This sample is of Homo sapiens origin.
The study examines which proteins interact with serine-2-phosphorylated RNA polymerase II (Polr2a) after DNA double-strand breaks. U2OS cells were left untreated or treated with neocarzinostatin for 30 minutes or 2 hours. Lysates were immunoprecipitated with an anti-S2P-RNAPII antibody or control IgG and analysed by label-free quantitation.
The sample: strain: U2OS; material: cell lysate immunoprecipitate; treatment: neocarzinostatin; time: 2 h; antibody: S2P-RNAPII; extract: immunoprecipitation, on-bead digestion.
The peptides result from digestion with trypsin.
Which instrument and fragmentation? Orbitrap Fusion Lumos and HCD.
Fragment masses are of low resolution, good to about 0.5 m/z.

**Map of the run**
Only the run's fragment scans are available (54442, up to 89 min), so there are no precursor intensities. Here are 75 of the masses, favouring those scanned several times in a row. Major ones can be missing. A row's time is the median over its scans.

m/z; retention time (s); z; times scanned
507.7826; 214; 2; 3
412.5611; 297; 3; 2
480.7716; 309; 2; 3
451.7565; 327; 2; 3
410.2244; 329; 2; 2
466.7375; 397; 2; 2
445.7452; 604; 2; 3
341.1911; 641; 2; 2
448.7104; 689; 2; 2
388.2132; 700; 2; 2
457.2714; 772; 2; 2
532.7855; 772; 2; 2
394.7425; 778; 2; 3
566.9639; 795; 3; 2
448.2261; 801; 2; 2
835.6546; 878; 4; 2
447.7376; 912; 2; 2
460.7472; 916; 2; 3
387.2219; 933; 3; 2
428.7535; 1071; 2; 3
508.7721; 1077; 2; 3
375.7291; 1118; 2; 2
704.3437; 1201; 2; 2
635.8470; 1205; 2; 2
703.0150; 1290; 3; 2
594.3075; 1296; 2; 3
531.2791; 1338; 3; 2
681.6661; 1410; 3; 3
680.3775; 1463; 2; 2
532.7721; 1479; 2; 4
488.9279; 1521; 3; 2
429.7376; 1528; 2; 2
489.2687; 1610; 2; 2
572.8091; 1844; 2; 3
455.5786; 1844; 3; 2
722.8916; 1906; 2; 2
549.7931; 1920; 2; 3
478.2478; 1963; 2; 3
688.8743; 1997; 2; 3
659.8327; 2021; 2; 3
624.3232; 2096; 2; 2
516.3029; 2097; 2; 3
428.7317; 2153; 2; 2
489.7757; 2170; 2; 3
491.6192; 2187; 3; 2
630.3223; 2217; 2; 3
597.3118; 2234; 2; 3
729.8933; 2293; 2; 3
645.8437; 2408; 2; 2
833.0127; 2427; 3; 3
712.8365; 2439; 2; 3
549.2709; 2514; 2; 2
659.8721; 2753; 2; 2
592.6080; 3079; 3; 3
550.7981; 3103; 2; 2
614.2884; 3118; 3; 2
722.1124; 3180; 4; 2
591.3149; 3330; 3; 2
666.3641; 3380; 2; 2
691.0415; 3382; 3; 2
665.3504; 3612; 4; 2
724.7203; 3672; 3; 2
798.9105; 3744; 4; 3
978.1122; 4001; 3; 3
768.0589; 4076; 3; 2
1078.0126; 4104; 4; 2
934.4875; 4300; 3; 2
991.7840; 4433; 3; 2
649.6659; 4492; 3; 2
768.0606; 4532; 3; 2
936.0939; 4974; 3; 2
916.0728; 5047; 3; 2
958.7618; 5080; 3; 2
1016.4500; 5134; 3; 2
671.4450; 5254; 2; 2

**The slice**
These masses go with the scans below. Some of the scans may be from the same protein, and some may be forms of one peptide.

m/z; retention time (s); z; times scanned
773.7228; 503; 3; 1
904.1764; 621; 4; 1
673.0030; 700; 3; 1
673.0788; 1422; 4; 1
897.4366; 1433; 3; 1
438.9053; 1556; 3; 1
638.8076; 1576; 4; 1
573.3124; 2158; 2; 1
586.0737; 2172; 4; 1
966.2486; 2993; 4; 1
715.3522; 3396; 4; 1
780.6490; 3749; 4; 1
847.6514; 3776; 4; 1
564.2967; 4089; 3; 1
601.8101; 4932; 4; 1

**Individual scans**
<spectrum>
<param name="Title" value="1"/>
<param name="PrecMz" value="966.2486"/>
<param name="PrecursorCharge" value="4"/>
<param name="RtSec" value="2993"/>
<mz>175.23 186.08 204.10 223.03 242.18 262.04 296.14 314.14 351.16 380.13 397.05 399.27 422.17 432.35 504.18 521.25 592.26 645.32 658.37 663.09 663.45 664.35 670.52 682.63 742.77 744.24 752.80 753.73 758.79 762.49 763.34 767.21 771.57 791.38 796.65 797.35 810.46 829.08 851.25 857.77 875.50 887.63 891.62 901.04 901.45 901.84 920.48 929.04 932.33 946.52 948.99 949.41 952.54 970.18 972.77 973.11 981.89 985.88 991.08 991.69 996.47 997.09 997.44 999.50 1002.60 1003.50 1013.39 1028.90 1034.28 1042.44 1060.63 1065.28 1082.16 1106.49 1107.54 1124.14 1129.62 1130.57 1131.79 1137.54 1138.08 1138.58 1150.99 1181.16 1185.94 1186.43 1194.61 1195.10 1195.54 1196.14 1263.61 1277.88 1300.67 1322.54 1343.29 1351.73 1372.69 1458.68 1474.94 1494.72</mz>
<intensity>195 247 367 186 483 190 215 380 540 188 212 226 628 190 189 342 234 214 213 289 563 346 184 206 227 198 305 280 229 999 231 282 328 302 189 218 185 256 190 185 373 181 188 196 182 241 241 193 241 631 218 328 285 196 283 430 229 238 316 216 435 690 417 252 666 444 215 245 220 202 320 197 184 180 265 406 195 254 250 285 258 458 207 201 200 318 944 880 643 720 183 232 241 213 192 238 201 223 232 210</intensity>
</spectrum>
Annotated peaks:
- y8, 762.49
- b21++, 1194.61
- y10, 946.52
- y4, 422.17
- y7, 663.45
- y3, 351.16
- b27+++, 996.47
- b26+++, 973.11
- y9, 875.50
- y2, 204.10
- y5, 521.25
- b17++, 949.41
- y11, 1060.63
- b20++, 1137.54
- y2-H2O, 186.08
- y6, 592.26
- y8 isotope, 763.34
- b26++, 1458.68
- b18++, 1013.39
- y7-H2O or b12++, 645.32
- b27++, 1494.72
Candidate: ISKEERESESGGLRPNKQTFNPTDTNALVAAVAFGK (99%)
Protein: Mediator of RNA polymerase II transcription subunit 8 (MED8, Q96G25)

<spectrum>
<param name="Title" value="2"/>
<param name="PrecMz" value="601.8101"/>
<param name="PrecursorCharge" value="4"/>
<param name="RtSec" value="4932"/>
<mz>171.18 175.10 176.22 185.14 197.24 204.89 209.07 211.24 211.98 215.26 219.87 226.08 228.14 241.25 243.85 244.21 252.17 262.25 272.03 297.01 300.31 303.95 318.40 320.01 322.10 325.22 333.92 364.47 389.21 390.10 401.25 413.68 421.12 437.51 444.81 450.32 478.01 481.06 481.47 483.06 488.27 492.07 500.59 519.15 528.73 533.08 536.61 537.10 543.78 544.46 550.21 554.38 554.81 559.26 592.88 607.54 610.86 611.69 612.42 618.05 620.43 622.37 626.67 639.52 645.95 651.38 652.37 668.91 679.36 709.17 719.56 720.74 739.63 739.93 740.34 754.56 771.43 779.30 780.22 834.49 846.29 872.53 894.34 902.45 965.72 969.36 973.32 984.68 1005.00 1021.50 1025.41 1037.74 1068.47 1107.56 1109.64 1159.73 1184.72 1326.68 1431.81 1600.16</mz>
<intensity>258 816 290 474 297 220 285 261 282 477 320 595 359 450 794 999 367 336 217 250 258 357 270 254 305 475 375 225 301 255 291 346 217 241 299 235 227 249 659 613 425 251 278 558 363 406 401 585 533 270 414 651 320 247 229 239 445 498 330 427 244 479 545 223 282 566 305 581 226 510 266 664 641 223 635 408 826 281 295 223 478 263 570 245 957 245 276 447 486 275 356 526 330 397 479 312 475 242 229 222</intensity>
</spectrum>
Annotated peaks:
- y8, 965.72
- y1, 175.10
- b14++, 720.74
- y7, 894.34
- y5, 651.38
- y18++, 1005.00
- b11, 1184.72
- y11++, 610.86
- y4, 488.27
- y10, 1107.56
- y2, 303.95
- y5 isotope, 652.37
- y3++, 209.07
- y6, 779.30
- b11++, 592.88
- b6, 639.52
- b8++, 421.12
Candidate: APNLDKMADDLLAAADKYALER (99%)
Protein: Speckle-type POZ protein (SPOP, O43791)

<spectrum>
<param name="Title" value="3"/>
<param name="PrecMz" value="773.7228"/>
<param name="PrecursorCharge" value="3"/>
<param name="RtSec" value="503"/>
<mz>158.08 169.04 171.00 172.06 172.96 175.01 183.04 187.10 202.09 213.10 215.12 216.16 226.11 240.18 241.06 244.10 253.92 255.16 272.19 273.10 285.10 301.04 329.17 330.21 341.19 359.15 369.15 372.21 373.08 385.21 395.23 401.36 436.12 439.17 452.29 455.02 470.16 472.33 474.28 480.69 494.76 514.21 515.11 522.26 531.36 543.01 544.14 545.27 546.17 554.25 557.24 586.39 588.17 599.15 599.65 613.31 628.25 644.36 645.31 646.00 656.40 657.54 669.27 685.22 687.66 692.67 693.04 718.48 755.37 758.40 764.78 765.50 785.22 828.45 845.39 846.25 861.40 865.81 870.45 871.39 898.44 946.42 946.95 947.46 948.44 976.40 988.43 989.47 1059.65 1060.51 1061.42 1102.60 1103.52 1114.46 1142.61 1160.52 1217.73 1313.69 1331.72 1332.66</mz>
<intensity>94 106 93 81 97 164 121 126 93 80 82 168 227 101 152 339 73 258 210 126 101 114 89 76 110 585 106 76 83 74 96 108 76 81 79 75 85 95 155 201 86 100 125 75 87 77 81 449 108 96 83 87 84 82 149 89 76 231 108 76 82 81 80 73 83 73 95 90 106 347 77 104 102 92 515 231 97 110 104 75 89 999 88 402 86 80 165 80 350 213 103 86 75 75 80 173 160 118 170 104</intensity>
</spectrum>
Annotated peaks:
- y9, 946.42
- y3, 359.15
- y8, 845.39
- y5, 545.27
- y10, 1059.65
- y7, 758.40
- y2-NH3, 255.16
- y6, 644.36
- y8 isotope, 846.25
- y10 isotope, 1060.51
- y2, 272.19
- y11, 1160.52
- y13, 1331.72
- b4++, 216.16
- b10, 988.43
- b2 or y1, 175.01
- y12, 1217.73
- y4, 474.28
- y17++, 865.81
- y3-H2O, 341.19
- y5 isotope, 546.17
- y6 isotope, 645.31
- y13 isotope, 1332.66
- b3-H2O, 285.10
- y1-NH3 or b2-NH3, 158.08
- b7, 718.48
- b11, 1102.60
- b10++, 494.76
- b14++, 687.66
- b10 isotope, 989.47
- b11-H2O++, 543.01
- b11 isotope, 1103.52
Candidate: SSKKGTENGVNGTLTSNVADSPR (99%)
Protein: Translocating chain-associated membrane protein 1 (TRAM1, Q15629)

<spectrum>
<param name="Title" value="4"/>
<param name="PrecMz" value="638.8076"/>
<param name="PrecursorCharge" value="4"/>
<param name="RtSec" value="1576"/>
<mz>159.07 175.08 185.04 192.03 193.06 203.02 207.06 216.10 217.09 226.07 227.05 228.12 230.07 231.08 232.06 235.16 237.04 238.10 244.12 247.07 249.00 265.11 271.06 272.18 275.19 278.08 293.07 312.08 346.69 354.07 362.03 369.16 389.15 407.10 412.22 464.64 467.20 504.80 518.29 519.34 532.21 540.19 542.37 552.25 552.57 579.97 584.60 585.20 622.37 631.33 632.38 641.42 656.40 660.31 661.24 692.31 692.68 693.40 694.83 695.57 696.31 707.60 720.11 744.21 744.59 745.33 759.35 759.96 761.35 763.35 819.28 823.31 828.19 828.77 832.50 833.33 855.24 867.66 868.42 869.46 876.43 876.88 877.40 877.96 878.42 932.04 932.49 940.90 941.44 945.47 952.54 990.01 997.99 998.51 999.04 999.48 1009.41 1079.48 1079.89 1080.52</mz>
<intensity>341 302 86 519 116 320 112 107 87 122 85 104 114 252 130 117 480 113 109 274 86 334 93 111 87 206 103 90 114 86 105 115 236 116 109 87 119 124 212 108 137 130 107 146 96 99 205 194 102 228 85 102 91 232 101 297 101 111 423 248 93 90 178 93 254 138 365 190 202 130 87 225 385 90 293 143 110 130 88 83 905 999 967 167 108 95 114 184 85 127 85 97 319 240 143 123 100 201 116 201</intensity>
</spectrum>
Annotated peaks:
- y15++, 876.88
- a2, 237.04
- y12++, 694.83
- y14++, 828.19
- y13++, 759.35
- b2, 265.11
- y17++, 997.99
- y1, 175.08
- b2-H2O, 247.07
- y3, 389.15
- y5, 631.33
- y4, 518.29
- y18++, 1079.48
- y16++, 940.90
- y5 isotope, 632.38
Candidate: YTEYNEPHESRTNADIIETLR selected as M+1 (99%)
Protein: Myocyte-specific enhancer factor 2D (MEF2D, Q14814)

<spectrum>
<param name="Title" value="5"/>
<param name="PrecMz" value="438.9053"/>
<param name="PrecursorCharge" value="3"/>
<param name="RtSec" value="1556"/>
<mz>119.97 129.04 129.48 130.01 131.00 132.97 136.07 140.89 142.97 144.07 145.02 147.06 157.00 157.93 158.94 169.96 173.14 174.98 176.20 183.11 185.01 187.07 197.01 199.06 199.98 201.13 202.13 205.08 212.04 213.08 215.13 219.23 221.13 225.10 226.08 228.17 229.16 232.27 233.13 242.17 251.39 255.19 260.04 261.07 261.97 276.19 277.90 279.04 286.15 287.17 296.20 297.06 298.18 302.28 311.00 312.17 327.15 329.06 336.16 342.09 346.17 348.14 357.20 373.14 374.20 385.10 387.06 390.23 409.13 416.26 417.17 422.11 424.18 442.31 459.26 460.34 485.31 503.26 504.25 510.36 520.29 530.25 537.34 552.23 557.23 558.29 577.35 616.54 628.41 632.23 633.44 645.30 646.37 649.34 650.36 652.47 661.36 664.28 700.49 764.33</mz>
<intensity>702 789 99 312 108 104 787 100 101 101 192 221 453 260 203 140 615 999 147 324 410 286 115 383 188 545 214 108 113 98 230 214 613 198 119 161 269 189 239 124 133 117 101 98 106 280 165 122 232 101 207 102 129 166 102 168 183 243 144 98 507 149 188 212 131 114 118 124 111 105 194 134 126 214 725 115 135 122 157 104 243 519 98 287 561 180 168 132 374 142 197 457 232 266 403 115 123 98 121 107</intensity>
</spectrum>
Annotated peaks:
- y1, 174.98
- y4, 459.26
- b5, 557.23
- y5, 530.25
- y3, 346.17
- y6, 645.30
- y1-H2O, 157.00
- b2-NH3, 183.11
- y6 isotope, 646.37
- b4, 442.31
- b4-H2O, 424.18
- y4 isotope, 460.34
Candidate: KAELDIDALNGR (99%)
Protein: Chromodomain-helicase-DNA-binding protein 7 (CHD7, Q9P2D1)

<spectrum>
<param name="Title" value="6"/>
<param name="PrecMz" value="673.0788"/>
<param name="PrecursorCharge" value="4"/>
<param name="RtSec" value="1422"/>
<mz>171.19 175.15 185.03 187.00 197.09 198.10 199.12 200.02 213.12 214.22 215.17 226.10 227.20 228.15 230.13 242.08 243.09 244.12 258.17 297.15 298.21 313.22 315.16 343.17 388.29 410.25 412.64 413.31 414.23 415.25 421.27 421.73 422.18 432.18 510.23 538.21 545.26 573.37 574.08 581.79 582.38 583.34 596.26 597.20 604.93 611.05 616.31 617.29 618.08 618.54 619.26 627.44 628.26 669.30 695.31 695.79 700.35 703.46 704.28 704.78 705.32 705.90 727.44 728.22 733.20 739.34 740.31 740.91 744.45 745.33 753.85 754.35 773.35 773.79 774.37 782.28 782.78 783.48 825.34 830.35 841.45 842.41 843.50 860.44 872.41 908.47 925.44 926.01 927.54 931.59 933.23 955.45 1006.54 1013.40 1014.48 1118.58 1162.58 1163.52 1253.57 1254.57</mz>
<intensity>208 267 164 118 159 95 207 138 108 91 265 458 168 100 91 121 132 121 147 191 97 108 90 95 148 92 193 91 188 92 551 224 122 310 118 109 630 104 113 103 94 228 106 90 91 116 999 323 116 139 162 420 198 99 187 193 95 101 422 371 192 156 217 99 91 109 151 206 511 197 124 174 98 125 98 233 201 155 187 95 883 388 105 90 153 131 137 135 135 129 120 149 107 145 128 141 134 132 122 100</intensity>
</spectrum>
Annotated peaks:
- y5, 616.31
- y7, 841.45
- y4, 545.26
- y7++, 421.27
- y6, 744.45
- b13++, 704.28
- b11++, 627.44
- y7 isotope, 842.41
- y5 isotope, 617.29
- y3, 432.18
- y1, 175.15
- a2, 215.17
- b15++, 782.28
- y6 isotope, 745.33
- y3-H2O, 414.23
- b7, 825.34
- y9, 1013.40
- b2, 243.09
- b14++, 753.85
- b11, 1253.57
- y18++, 933.23
- b5, 538.21
- b11 isotope, 1254.57
- b6, 669.30
- b7++, 413.31
Candidate: ELTGHMRPNGC[+57.0215]PGVGLGDPQAIQER (99%)
Protein: Chromodomain-helicase-DNA-binding protein 7 (CHD7, Q9P2D1)

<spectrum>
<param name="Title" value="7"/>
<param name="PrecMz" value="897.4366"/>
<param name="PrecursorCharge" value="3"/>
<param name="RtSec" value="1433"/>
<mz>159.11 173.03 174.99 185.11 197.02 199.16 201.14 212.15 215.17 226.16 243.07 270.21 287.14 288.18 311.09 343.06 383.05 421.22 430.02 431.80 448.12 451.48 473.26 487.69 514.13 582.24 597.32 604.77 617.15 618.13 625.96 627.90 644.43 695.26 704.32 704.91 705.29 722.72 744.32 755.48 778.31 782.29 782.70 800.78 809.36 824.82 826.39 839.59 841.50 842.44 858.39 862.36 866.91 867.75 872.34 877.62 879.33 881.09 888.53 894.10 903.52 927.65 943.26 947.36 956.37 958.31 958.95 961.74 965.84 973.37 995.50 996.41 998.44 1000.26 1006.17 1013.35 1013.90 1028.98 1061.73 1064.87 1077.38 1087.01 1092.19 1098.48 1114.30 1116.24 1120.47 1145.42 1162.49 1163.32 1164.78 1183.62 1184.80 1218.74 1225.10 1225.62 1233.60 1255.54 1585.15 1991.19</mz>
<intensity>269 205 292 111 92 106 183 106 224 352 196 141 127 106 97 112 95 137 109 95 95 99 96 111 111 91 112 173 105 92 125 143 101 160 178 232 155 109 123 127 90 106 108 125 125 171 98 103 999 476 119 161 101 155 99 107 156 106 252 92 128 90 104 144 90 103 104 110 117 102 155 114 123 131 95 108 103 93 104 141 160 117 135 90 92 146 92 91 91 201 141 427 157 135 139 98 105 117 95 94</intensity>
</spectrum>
Annotated peaks:
- y7, 841.50
- y7 isotope, 842.44
- y11, 1183.62
- y1, 174.99
- a2, 215.17
- b2, 243.07
- b13++, 704.32
- y11 isotope, 1184.80
- b17++, 867.75
- y9-H2O, 995.50
- y7++, 421.22
- y2-NH3, 287.14
- y6, 744.32
- y9-H2O isotope, 996.41
- y9, 1013.35
- b15++, 782.29
- b18+++, 617.15
- b19++, 973.37
- y21++, 1145.42
- y8, 956.37
Candidate: ELTGHMRPNGC[+57.0215]PGVGLGDPQAIQER selected as M+1 (80%) or ELTGHMRPN[+0.9840]GC[+57.0215]PGVGLGDPQAIQER (10%)
A deamidated peptide is hard to tell from a heavier isotope of the unmodified one.
Protein: Chromodomain-helicase-DNA-binding protein 7 (CHD7, Q9P2D1)

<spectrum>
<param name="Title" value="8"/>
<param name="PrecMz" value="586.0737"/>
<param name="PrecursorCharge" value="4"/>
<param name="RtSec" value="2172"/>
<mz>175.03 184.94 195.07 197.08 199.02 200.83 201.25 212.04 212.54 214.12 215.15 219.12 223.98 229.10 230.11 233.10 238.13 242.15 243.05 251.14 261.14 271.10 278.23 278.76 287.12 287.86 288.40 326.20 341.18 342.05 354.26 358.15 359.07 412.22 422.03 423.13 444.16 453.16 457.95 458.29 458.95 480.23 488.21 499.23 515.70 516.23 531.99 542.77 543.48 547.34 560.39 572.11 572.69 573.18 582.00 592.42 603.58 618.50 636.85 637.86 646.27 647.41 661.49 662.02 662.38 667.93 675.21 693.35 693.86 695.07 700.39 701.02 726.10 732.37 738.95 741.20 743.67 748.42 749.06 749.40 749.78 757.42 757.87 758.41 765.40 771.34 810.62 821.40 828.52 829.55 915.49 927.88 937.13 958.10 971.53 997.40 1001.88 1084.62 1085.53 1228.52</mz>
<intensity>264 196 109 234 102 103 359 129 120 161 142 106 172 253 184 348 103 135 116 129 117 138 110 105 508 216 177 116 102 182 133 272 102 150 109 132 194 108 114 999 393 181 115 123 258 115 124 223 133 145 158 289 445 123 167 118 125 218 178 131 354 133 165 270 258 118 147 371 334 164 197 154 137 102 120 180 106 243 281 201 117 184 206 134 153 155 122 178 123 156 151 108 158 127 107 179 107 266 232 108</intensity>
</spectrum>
Annotated peaks:
- y7++, 458.29
- y4++, 287.12
- y9++, 572.69
- y11++, 693.35
- y1, 175.03
- b6, 700.39
- y3, 444.16
- y12++, 757.42
- y13++, 821.40
- y10++, 636.85
- y2, 288.40
- y7, 915.49
- b2, 242.15
- b7, 828.52
- b3, 341.18
Candidate: KLVEETKQLELDLNDERLR (99%)
Protein: Unconventional myosin-Va (MYO5A, Q9Y4I1)

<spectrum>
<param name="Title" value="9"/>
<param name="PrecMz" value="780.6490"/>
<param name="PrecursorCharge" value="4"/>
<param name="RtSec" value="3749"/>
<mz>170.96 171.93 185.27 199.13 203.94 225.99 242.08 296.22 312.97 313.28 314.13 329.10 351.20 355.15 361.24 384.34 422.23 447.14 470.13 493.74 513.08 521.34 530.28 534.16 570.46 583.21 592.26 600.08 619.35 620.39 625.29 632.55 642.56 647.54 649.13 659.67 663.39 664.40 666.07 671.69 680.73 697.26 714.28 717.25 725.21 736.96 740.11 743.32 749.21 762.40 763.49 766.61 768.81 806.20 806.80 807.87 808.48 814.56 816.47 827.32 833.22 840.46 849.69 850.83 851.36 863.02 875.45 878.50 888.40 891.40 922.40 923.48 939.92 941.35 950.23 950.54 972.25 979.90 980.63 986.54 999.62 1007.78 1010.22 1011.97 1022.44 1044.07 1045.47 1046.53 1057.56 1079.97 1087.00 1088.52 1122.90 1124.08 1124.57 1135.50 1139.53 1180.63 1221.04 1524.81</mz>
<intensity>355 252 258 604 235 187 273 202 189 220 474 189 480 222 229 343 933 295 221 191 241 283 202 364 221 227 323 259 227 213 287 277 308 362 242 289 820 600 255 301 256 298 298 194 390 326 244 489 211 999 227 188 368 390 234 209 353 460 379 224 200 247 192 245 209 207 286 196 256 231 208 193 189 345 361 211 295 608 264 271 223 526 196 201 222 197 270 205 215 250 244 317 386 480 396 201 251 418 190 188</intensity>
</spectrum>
Relative to scan 1, this peptide measures about 742.40 Da lighter. The peaks in common include that scan's y3, y4, y5, y6, y7, y8 and y9. Moved by the same mass, divided by the ion's charge: that scan's b18++ to 642.56 (b12++ here), b20++ to 766.61 (b14++ here).
Annotated peaks:
- y8, 762.40
- y4, 422.23
- y7, 663.39
- b18++, 979.90
- y3, 351.20
- b15-H2O++, 814.56
- b21++, 1122.90
- b8, 816.47
- y22+++, 768.81
- y6, 592.26
- b12++, 642.56
- y9, 875.45
- y5, 521.34
- y8 isotope, 763.49
- b17++, 922.40
- b16-H2O++, 863.02
- b14++, 766.61
Candidate: ESESGGLRPNKQTFNPTDTNALVAAVAFGK (90%)
Protein: Mediator of RNA polymerase II transcription subunit 8 (MED8, Q96G25)

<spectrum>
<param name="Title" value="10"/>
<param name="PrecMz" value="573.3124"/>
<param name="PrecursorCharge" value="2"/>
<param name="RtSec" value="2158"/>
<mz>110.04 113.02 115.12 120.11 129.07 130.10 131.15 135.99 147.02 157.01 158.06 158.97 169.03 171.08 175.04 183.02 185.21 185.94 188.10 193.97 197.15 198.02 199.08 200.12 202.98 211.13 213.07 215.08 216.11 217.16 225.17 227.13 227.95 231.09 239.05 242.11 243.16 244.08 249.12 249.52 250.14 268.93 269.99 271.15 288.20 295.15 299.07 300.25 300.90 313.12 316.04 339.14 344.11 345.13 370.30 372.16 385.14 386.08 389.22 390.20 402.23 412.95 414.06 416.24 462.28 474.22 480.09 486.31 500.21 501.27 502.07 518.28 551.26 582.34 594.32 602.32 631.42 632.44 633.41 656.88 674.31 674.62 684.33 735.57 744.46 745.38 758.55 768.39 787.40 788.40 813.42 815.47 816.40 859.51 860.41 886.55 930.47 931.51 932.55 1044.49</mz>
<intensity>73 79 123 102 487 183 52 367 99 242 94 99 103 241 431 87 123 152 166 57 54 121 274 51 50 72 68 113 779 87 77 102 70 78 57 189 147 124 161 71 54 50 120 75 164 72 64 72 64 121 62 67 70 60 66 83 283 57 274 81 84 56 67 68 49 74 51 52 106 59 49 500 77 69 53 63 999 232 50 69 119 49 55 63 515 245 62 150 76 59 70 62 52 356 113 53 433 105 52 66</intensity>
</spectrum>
Annotated peaks:
- y5, 631.42
- b2, 216.11
- y6, 744.46
- y4, 518.28
- y8, 930.47
- y1, 175.04
- y7, 859.51
- b4-NH3, 385.14
- y3, 389.22
- b2-NH3, 199.08
- y6 isotope, 745.38
- y1-H2O, 157.01
- y5 isotope, 632.44
- a2, 188.10
- y2, 288.20
- b2-H2O, 198.02
- y7 isotope, 860.41
- y4-H2O, 500.21
- y8 isotope, 931.51
- b4, 402.23
- y3 isotope, 390.20
- y9, 1044.49
- b4-NH3 isotope, 386.08
Candidate: TNADIIETLR (99%)
Protein: Myocyte-specific enhancer factor 2D (MEF2D, Q14814)

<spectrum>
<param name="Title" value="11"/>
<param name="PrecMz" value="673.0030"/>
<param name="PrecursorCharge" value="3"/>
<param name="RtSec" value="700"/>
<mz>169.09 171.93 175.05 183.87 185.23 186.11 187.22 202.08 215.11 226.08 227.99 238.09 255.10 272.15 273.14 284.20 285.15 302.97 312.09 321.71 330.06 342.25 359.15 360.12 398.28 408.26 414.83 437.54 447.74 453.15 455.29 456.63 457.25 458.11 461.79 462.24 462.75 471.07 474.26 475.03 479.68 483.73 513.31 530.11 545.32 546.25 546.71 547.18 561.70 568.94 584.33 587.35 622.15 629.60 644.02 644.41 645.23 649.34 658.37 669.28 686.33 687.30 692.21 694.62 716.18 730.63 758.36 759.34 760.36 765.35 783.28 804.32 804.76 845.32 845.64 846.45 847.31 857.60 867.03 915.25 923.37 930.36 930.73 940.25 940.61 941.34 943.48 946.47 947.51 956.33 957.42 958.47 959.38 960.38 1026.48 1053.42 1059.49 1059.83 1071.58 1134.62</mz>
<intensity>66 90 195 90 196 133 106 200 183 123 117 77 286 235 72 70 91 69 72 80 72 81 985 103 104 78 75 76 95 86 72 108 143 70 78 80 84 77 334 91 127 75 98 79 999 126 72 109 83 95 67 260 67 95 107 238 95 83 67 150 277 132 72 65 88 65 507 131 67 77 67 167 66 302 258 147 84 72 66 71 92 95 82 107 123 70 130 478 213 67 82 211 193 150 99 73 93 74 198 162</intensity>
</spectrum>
Compared with scan 3, this peptide measures about 302.16 Da lighter. Recurring here: scan 3's y3, y4, y5, y6, y7, y8, y9 and y10. Moved by the same mass: scan 3's b10 to 686.33 (b7 here).
Annotated peaks:
- y5, 545.32
- y3, 359.15
- y7, 758.36
- y9, 946.47
- y4, 474.26
- y8, 845.32
- b7, 686.33
- y6, 644.41
- y2, 272.15
- y9 isotope, 947.51
- b10, 958.47
- b11, 1071.58
- y1, 175.05
- b7-NH3, 669.28
- y4-NH3, 457.25
- y7 isotope, 759.34
- b10++, 479.68
- y5 isotope, 546.25
- y3 isotope, 360.12
- y6 isotope, 645.23
- y10, 1059.49
- y14++, 716.18
- b8-NH3, 783.28
- b2-NH3, 169.09
Candidate: KGTENGVNGTLTSNVADSPR (99%)
Protein: Translocating chain-associated membrane protein 1 (TRAM1, Q15629)

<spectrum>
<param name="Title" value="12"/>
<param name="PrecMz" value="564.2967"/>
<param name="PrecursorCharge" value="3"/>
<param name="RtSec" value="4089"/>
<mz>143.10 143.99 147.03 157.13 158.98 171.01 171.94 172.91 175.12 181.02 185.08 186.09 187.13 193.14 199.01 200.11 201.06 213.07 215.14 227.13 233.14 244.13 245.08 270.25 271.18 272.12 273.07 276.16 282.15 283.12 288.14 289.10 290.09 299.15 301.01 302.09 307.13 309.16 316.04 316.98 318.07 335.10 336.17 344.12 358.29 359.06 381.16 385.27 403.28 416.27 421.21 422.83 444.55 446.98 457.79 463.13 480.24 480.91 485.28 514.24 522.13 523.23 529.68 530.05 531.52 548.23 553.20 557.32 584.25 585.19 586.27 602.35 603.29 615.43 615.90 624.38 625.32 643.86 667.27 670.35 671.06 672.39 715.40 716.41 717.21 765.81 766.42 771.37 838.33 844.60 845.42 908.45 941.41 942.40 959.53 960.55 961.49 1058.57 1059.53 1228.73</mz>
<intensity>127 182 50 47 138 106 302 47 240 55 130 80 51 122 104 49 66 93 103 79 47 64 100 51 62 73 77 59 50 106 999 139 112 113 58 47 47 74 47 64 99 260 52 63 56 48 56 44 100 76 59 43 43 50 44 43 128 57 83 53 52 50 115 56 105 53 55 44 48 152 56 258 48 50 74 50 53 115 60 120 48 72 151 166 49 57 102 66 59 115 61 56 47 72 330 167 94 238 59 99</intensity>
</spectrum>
Annotated peaks:
- y2, 288.14
- y8, 959.53
- b2, 171.94
- b3, 335.10
- y5, 602.35
- y1, 175.12
- y9, 1058.57
- a2, 143.99
- y8 isotope, 960.55
- y6, 715.40
- y12-NH3++ or y12-H2O++, 670.35
- y7, 844.60
- y9++, 529.68
- y3, 403.28
- b3-NH3, 318.07
- y11, 1228.73
- y2-NH3, 271.18
- y7 isotope, 845.42
- y9 isotope, 1059.53
- y4-NH3, 514.24
- y5 isotope, 603.29
- a3, 307.13
- y1-H2O, 157.13
- b4, 463.13
- y7++, 422.83
Candidate: NGYQGLVDELAKDIR (99%)
Protein: Ras GTPase-activating-like protein IQGAP3 (IQGAP3, Q86VI3)

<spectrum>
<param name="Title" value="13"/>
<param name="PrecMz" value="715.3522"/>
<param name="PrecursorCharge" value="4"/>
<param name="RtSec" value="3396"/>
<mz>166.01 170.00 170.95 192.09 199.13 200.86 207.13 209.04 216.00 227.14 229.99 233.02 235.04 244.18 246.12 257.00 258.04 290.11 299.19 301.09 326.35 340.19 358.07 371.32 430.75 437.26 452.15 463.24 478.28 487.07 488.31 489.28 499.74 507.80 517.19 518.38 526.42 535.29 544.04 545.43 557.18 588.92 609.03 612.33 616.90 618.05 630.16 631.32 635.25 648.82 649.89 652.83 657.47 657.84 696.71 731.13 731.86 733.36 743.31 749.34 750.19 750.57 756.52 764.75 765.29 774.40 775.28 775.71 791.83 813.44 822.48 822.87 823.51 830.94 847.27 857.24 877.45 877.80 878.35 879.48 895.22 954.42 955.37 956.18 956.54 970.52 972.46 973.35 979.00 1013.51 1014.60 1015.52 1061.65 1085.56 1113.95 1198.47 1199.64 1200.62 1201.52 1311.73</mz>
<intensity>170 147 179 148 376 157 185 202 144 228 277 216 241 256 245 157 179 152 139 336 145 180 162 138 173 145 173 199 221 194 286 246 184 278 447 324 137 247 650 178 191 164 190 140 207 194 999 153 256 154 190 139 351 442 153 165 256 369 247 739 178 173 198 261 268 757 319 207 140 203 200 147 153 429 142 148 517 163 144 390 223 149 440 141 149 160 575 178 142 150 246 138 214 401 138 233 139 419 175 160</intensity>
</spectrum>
Annotated peaks:
- y13++, 774.40
- y6, 749.34
- b8, 972.46
- y7, 877.45
- b4, 517.19
- b8-NH3, 955.37
- y14++, 830.94
- y10, 1200.62
- y9, 1085.56
- y11++, 657.47
- y4, 488.31
- y8++, 507.80
- y5, 635.25
- b9++, 535.29
- b6, 743.31
- y8, 1014.60
- b10, 1198.47
- y6 isotope, 750.19
- b8 isotope, 973.35
- y10 isotope, 1201.52
- y12++, 731.13
- b8-H2O, 954.42
- b8-NH3 isotope, 956.18
- b10 isotope, 1199.64
- y8 isotope, 1015.52
Candidate: TDYHILNDPELSFLDAHKNFAQNR (99%)
Protein: Chromodomain-helicase-DNA-binding protein 7 (CHD7, Q9P2D1)

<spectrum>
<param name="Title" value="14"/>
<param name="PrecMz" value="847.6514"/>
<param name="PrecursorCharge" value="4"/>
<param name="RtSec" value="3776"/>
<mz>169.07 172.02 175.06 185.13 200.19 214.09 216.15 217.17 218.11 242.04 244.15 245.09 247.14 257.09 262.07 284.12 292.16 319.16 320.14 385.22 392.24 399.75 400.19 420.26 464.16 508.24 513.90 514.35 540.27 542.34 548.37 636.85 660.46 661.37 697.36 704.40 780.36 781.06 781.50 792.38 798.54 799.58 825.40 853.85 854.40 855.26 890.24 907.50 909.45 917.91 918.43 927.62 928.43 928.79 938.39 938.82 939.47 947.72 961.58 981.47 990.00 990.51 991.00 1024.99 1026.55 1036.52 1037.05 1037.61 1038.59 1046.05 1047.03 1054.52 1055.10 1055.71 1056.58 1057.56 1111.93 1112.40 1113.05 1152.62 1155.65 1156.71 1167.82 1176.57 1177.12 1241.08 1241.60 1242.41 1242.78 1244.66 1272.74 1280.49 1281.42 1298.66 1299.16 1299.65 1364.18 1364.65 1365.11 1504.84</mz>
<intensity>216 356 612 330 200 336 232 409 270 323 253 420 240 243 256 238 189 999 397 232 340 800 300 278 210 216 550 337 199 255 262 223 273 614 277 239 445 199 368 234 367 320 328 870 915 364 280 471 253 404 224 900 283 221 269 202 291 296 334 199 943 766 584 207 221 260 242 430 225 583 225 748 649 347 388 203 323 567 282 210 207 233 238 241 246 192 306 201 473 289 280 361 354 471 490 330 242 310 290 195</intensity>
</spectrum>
Annotated peaks:
- y16++, 990.00
- y17++, 1054.52
- b7, 661.37
- y1, 175.06
- y18++, 1112.40
- b9, 907.50
- y21++, 1298.66
- y14++, 917.91
- y6, 798.54
- b12, 1280.49
- b12 isotope, 1281.42
- y15++, 961.58
- y23+++, 947.72
- b4, 420.26
- y16+++, 660.46
- b6, 548.37
- b10, 1036.52
- b3, 257.09
- y22++, 1364.18
- y19++, 1176.57
- b8, 792.38
- y8, 1026.55
- b2-NH3, 169.07
- y4-NH3, 540.27
- y20++, 1241.08
Candidate: KGAYGALMDEEDEGSKFC[+57.0215]EEDIDQILLRR (99%)
Protein: Chromodomain-helicase-DNA-binding protein 7 (CHD7, Q9P2D1)

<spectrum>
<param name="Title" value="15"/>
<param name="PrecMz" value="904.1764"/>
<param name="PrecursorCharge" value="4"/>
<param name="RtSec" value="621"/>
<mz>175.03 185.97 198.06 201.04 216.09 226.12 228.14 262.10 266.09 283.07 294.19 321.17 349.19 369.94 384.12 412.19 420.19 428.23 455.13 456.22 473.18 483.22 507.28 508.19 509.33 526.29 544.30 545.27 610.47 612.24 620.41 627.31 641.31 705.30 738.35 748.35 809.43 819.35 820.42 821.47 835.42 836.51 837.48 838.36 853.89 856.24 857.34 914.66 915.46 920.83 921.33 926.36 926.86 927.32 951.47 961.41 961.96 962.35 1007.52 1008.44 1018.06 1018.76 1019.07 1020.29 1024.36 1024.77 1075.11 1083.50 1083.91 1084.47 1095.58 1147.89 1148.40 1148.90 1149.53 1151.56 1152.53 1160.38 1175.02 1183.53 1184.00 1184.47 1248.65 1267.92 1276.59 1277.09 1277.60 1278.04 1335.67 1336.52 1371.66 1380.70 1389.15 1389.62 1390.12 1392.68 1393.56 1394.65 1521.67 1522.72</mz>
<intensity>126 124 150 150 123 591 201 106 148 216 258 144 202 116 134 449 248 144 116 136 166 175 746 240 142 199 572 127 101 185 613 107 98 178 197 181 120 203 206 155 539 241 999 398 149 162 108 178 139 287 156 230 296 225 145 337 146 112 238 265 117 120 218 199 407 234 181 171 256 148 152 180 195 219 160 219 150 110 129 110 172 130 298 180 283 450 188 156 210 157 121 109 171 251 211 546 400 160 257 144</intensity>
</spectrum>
Annotated peaks:
- b8, 837.48
- y5, 507.28
- y6, 620.41
- b5, 544.30
- y15, 1392.68
- y8, 835.42
- y31+++, 1024.36
- y15 isotope, 1393.56
- b8 isotope, 838.36
- y20++, 961.41
- b12, 1248.65
- y26++, 1276.59
- y16, 1521.67
- y4, 420.19
- y8 isotope, 836.51
- y5 isotope, 508.19
- y10, 1007.52
- y12, 1151.56
- y21++, 1019.07
- b28++, 1390.12
- y14, 1335.67
- b8-NH3, 820.42
- y3, 349.19
- b2, 228.14
- b5-H2O, 526.29
- b7, 738.35
- y7, 748.35
- y24++, 1184.00
- y22++, 1083.50
- y28++, 1389.15
- y14 isotope, 1336.52
- y12 isotope, 1152.53
- y18++, 853.89
- y16 isotope, 1522.72
- b6++, 321.17
- b5 isotope, 545.27
- y1, 175.03
- b7++, 369.94
- y2, 262.10
- b6, 641.31
Candidate: VKTSQPPVPQGEAEEDSQGKEGPSGSGDSQLSASSR (99%)
Protein: General transcription factor 3C polypeptide 1 (GTF3C1, Q12789)

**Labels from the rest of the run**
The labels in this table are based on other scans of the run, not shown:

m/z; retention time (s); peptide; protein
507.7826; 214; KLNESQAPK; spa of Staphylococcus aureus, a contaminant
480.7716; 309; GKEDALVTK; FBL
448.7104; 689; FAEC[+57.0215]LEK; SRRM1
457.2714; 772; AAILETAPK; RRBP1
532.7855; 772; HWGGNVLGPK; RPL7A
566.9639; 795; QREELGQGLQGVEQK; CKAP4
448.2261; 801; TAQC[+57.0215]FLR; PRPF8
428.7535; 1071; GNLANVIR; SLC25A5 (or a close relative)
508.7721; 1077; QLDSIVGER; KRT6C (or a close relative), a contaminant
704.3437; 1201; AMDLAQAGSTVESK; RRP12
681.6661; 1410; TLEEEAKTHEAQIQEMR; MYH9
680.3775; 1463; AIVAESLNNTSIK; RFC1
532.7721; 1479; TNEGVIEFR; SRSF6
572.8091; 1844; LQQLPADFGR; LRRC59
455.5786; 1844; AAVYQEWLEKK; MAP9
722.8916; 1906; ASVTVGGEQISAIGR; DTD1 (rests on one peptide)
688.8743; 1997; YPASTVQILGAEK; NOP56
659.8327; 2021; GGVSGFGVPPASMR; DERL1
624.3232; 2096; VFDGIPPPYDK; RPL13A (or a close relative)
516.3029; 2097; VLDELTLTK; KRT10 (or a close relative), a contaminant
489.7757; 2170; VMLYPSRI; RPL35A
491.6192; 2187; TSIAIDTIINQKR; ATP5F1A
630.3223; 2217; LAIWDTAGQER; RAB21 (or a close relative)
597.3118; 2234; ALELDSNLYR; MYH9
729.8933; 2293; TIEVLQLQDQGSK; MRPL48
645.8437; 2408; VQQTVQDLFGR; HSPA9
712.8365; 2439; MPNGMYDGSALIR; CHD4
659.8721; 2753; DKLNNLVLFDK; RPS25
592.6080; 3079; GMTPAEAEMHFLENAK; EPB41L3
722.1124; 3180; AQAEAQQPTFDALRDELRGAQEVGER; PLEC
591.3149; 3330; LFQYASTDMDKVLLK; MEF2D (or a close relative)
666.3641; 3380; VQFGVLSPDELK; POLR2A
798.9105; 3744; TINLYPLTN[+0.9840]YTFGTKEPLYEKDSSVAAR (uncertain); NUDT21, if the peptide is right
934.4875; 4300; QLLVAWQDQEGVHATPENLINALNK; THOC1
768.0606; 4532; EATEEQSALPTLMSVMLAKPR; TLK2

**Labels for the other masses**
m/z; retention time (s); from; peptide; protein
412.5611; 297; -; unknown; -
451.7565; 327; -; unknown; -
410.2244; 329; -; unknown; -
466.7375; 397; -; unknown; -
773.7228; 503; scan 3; SSKKGTENGVNGTLTSNVADSPR; TRAM1
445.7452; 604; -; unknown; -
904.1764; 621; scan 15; VKTSQPPVPQGEAEEDSQGKEGPSGSGDSQLSASSR; GTF3C1
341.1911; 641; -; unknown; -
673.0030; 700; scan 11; KGTENGVNGTLTSNVADSPR; TRAM1
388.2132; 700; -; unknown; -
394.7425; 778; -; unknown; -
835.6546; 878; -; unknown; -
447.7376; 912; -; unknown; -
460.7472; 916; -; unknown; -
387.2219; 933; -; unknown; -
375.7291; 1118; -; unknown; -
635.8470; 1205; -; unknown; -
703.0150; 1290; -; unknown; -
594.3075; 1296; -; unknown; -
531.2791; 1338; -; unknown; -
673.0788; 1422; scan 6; ELTGHMRPNGC[+57.0215]PGVGLGDPQAIQER; CHD7
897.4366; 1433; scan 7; ELTGHMRPNGC[+57.0215]PGVGLGDPQAIQER selected as M+1 (uncertain); CHD7
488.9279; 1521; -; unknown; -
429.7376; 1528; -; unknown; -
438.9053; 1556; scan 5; KAELDIDALNGR; CHD7
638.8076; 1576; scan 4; YTEYNEPHESRTNADIIETLR selected as M+1; MEF2D
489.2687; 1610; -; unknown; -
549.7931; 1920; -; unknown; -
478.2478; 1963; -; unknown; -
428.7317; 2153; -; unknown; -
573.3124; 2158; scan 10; TNADIIETLR; MEF2D
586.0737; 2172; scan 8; KLVEETKQLELDLNDERLR; MYO5A
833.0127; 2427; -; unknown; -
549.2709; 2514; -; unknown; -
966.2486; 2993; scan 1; ISKEERESESGGLRPNKQTFNPTDTNALVAAVAFGK; MED8
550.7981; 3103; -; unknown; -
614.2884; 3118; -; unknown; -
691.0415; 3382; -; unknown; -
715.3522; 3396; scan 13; TDYHILNDPELSFLDAHKNFAQNR; CHD7
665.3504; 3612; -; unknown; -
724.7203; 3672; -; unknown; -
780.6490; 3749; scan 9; ESESGGLRPNKQTFNPTDTNALVAAVAFGK; MED8
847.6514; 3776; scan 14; KGAYGALMDEEDEGSKFC[+57.0215]EEDIDQILLRR; CHD7
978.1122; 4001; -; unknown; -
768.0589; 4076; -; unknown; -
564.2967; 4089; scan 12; NGYQGLVDELAKDIR; IQGAP3
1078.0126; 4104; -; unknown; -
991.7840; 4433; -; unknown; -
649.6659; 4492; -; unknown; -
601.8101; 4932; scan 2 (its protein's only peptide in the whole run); APNLDKMADDLLAAADKYALER; SPOP (rests on one peptide)
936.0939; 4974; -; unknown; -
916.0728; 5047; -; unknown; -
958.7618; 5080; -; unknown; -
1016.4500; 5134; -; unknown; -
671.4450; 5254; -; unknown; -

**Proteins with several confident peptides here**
- Scans 1 and 9: 2 peptides of Mediator of RNA polymerase II transcription subunit 8 (MED8, Q96G25). These scans cover residues 154-189 of its 268 residues.
- Scans 3 and 11: 2 peptides of Translocating chain-associated membrane protein 1 (TRAM1, Q15629). These scans cover residues 345-367 of its 374 residues.
- Scans 4 and 10: 2 peptides of Myocyte-specific enhancer factor 2D (MEF2D, Q14814). These scans cover residues 69-89 of its 521 residues.
- Scans 5, 6, 7, 13 and 14: 4 peptides of Chromodomain-helicase-DNA-binding protein 7 (CHD7, Q9P2D1). These scans cover residues 470-494, 1466-1494, 1537-1548 and 2112-2135 of its 2997 residues.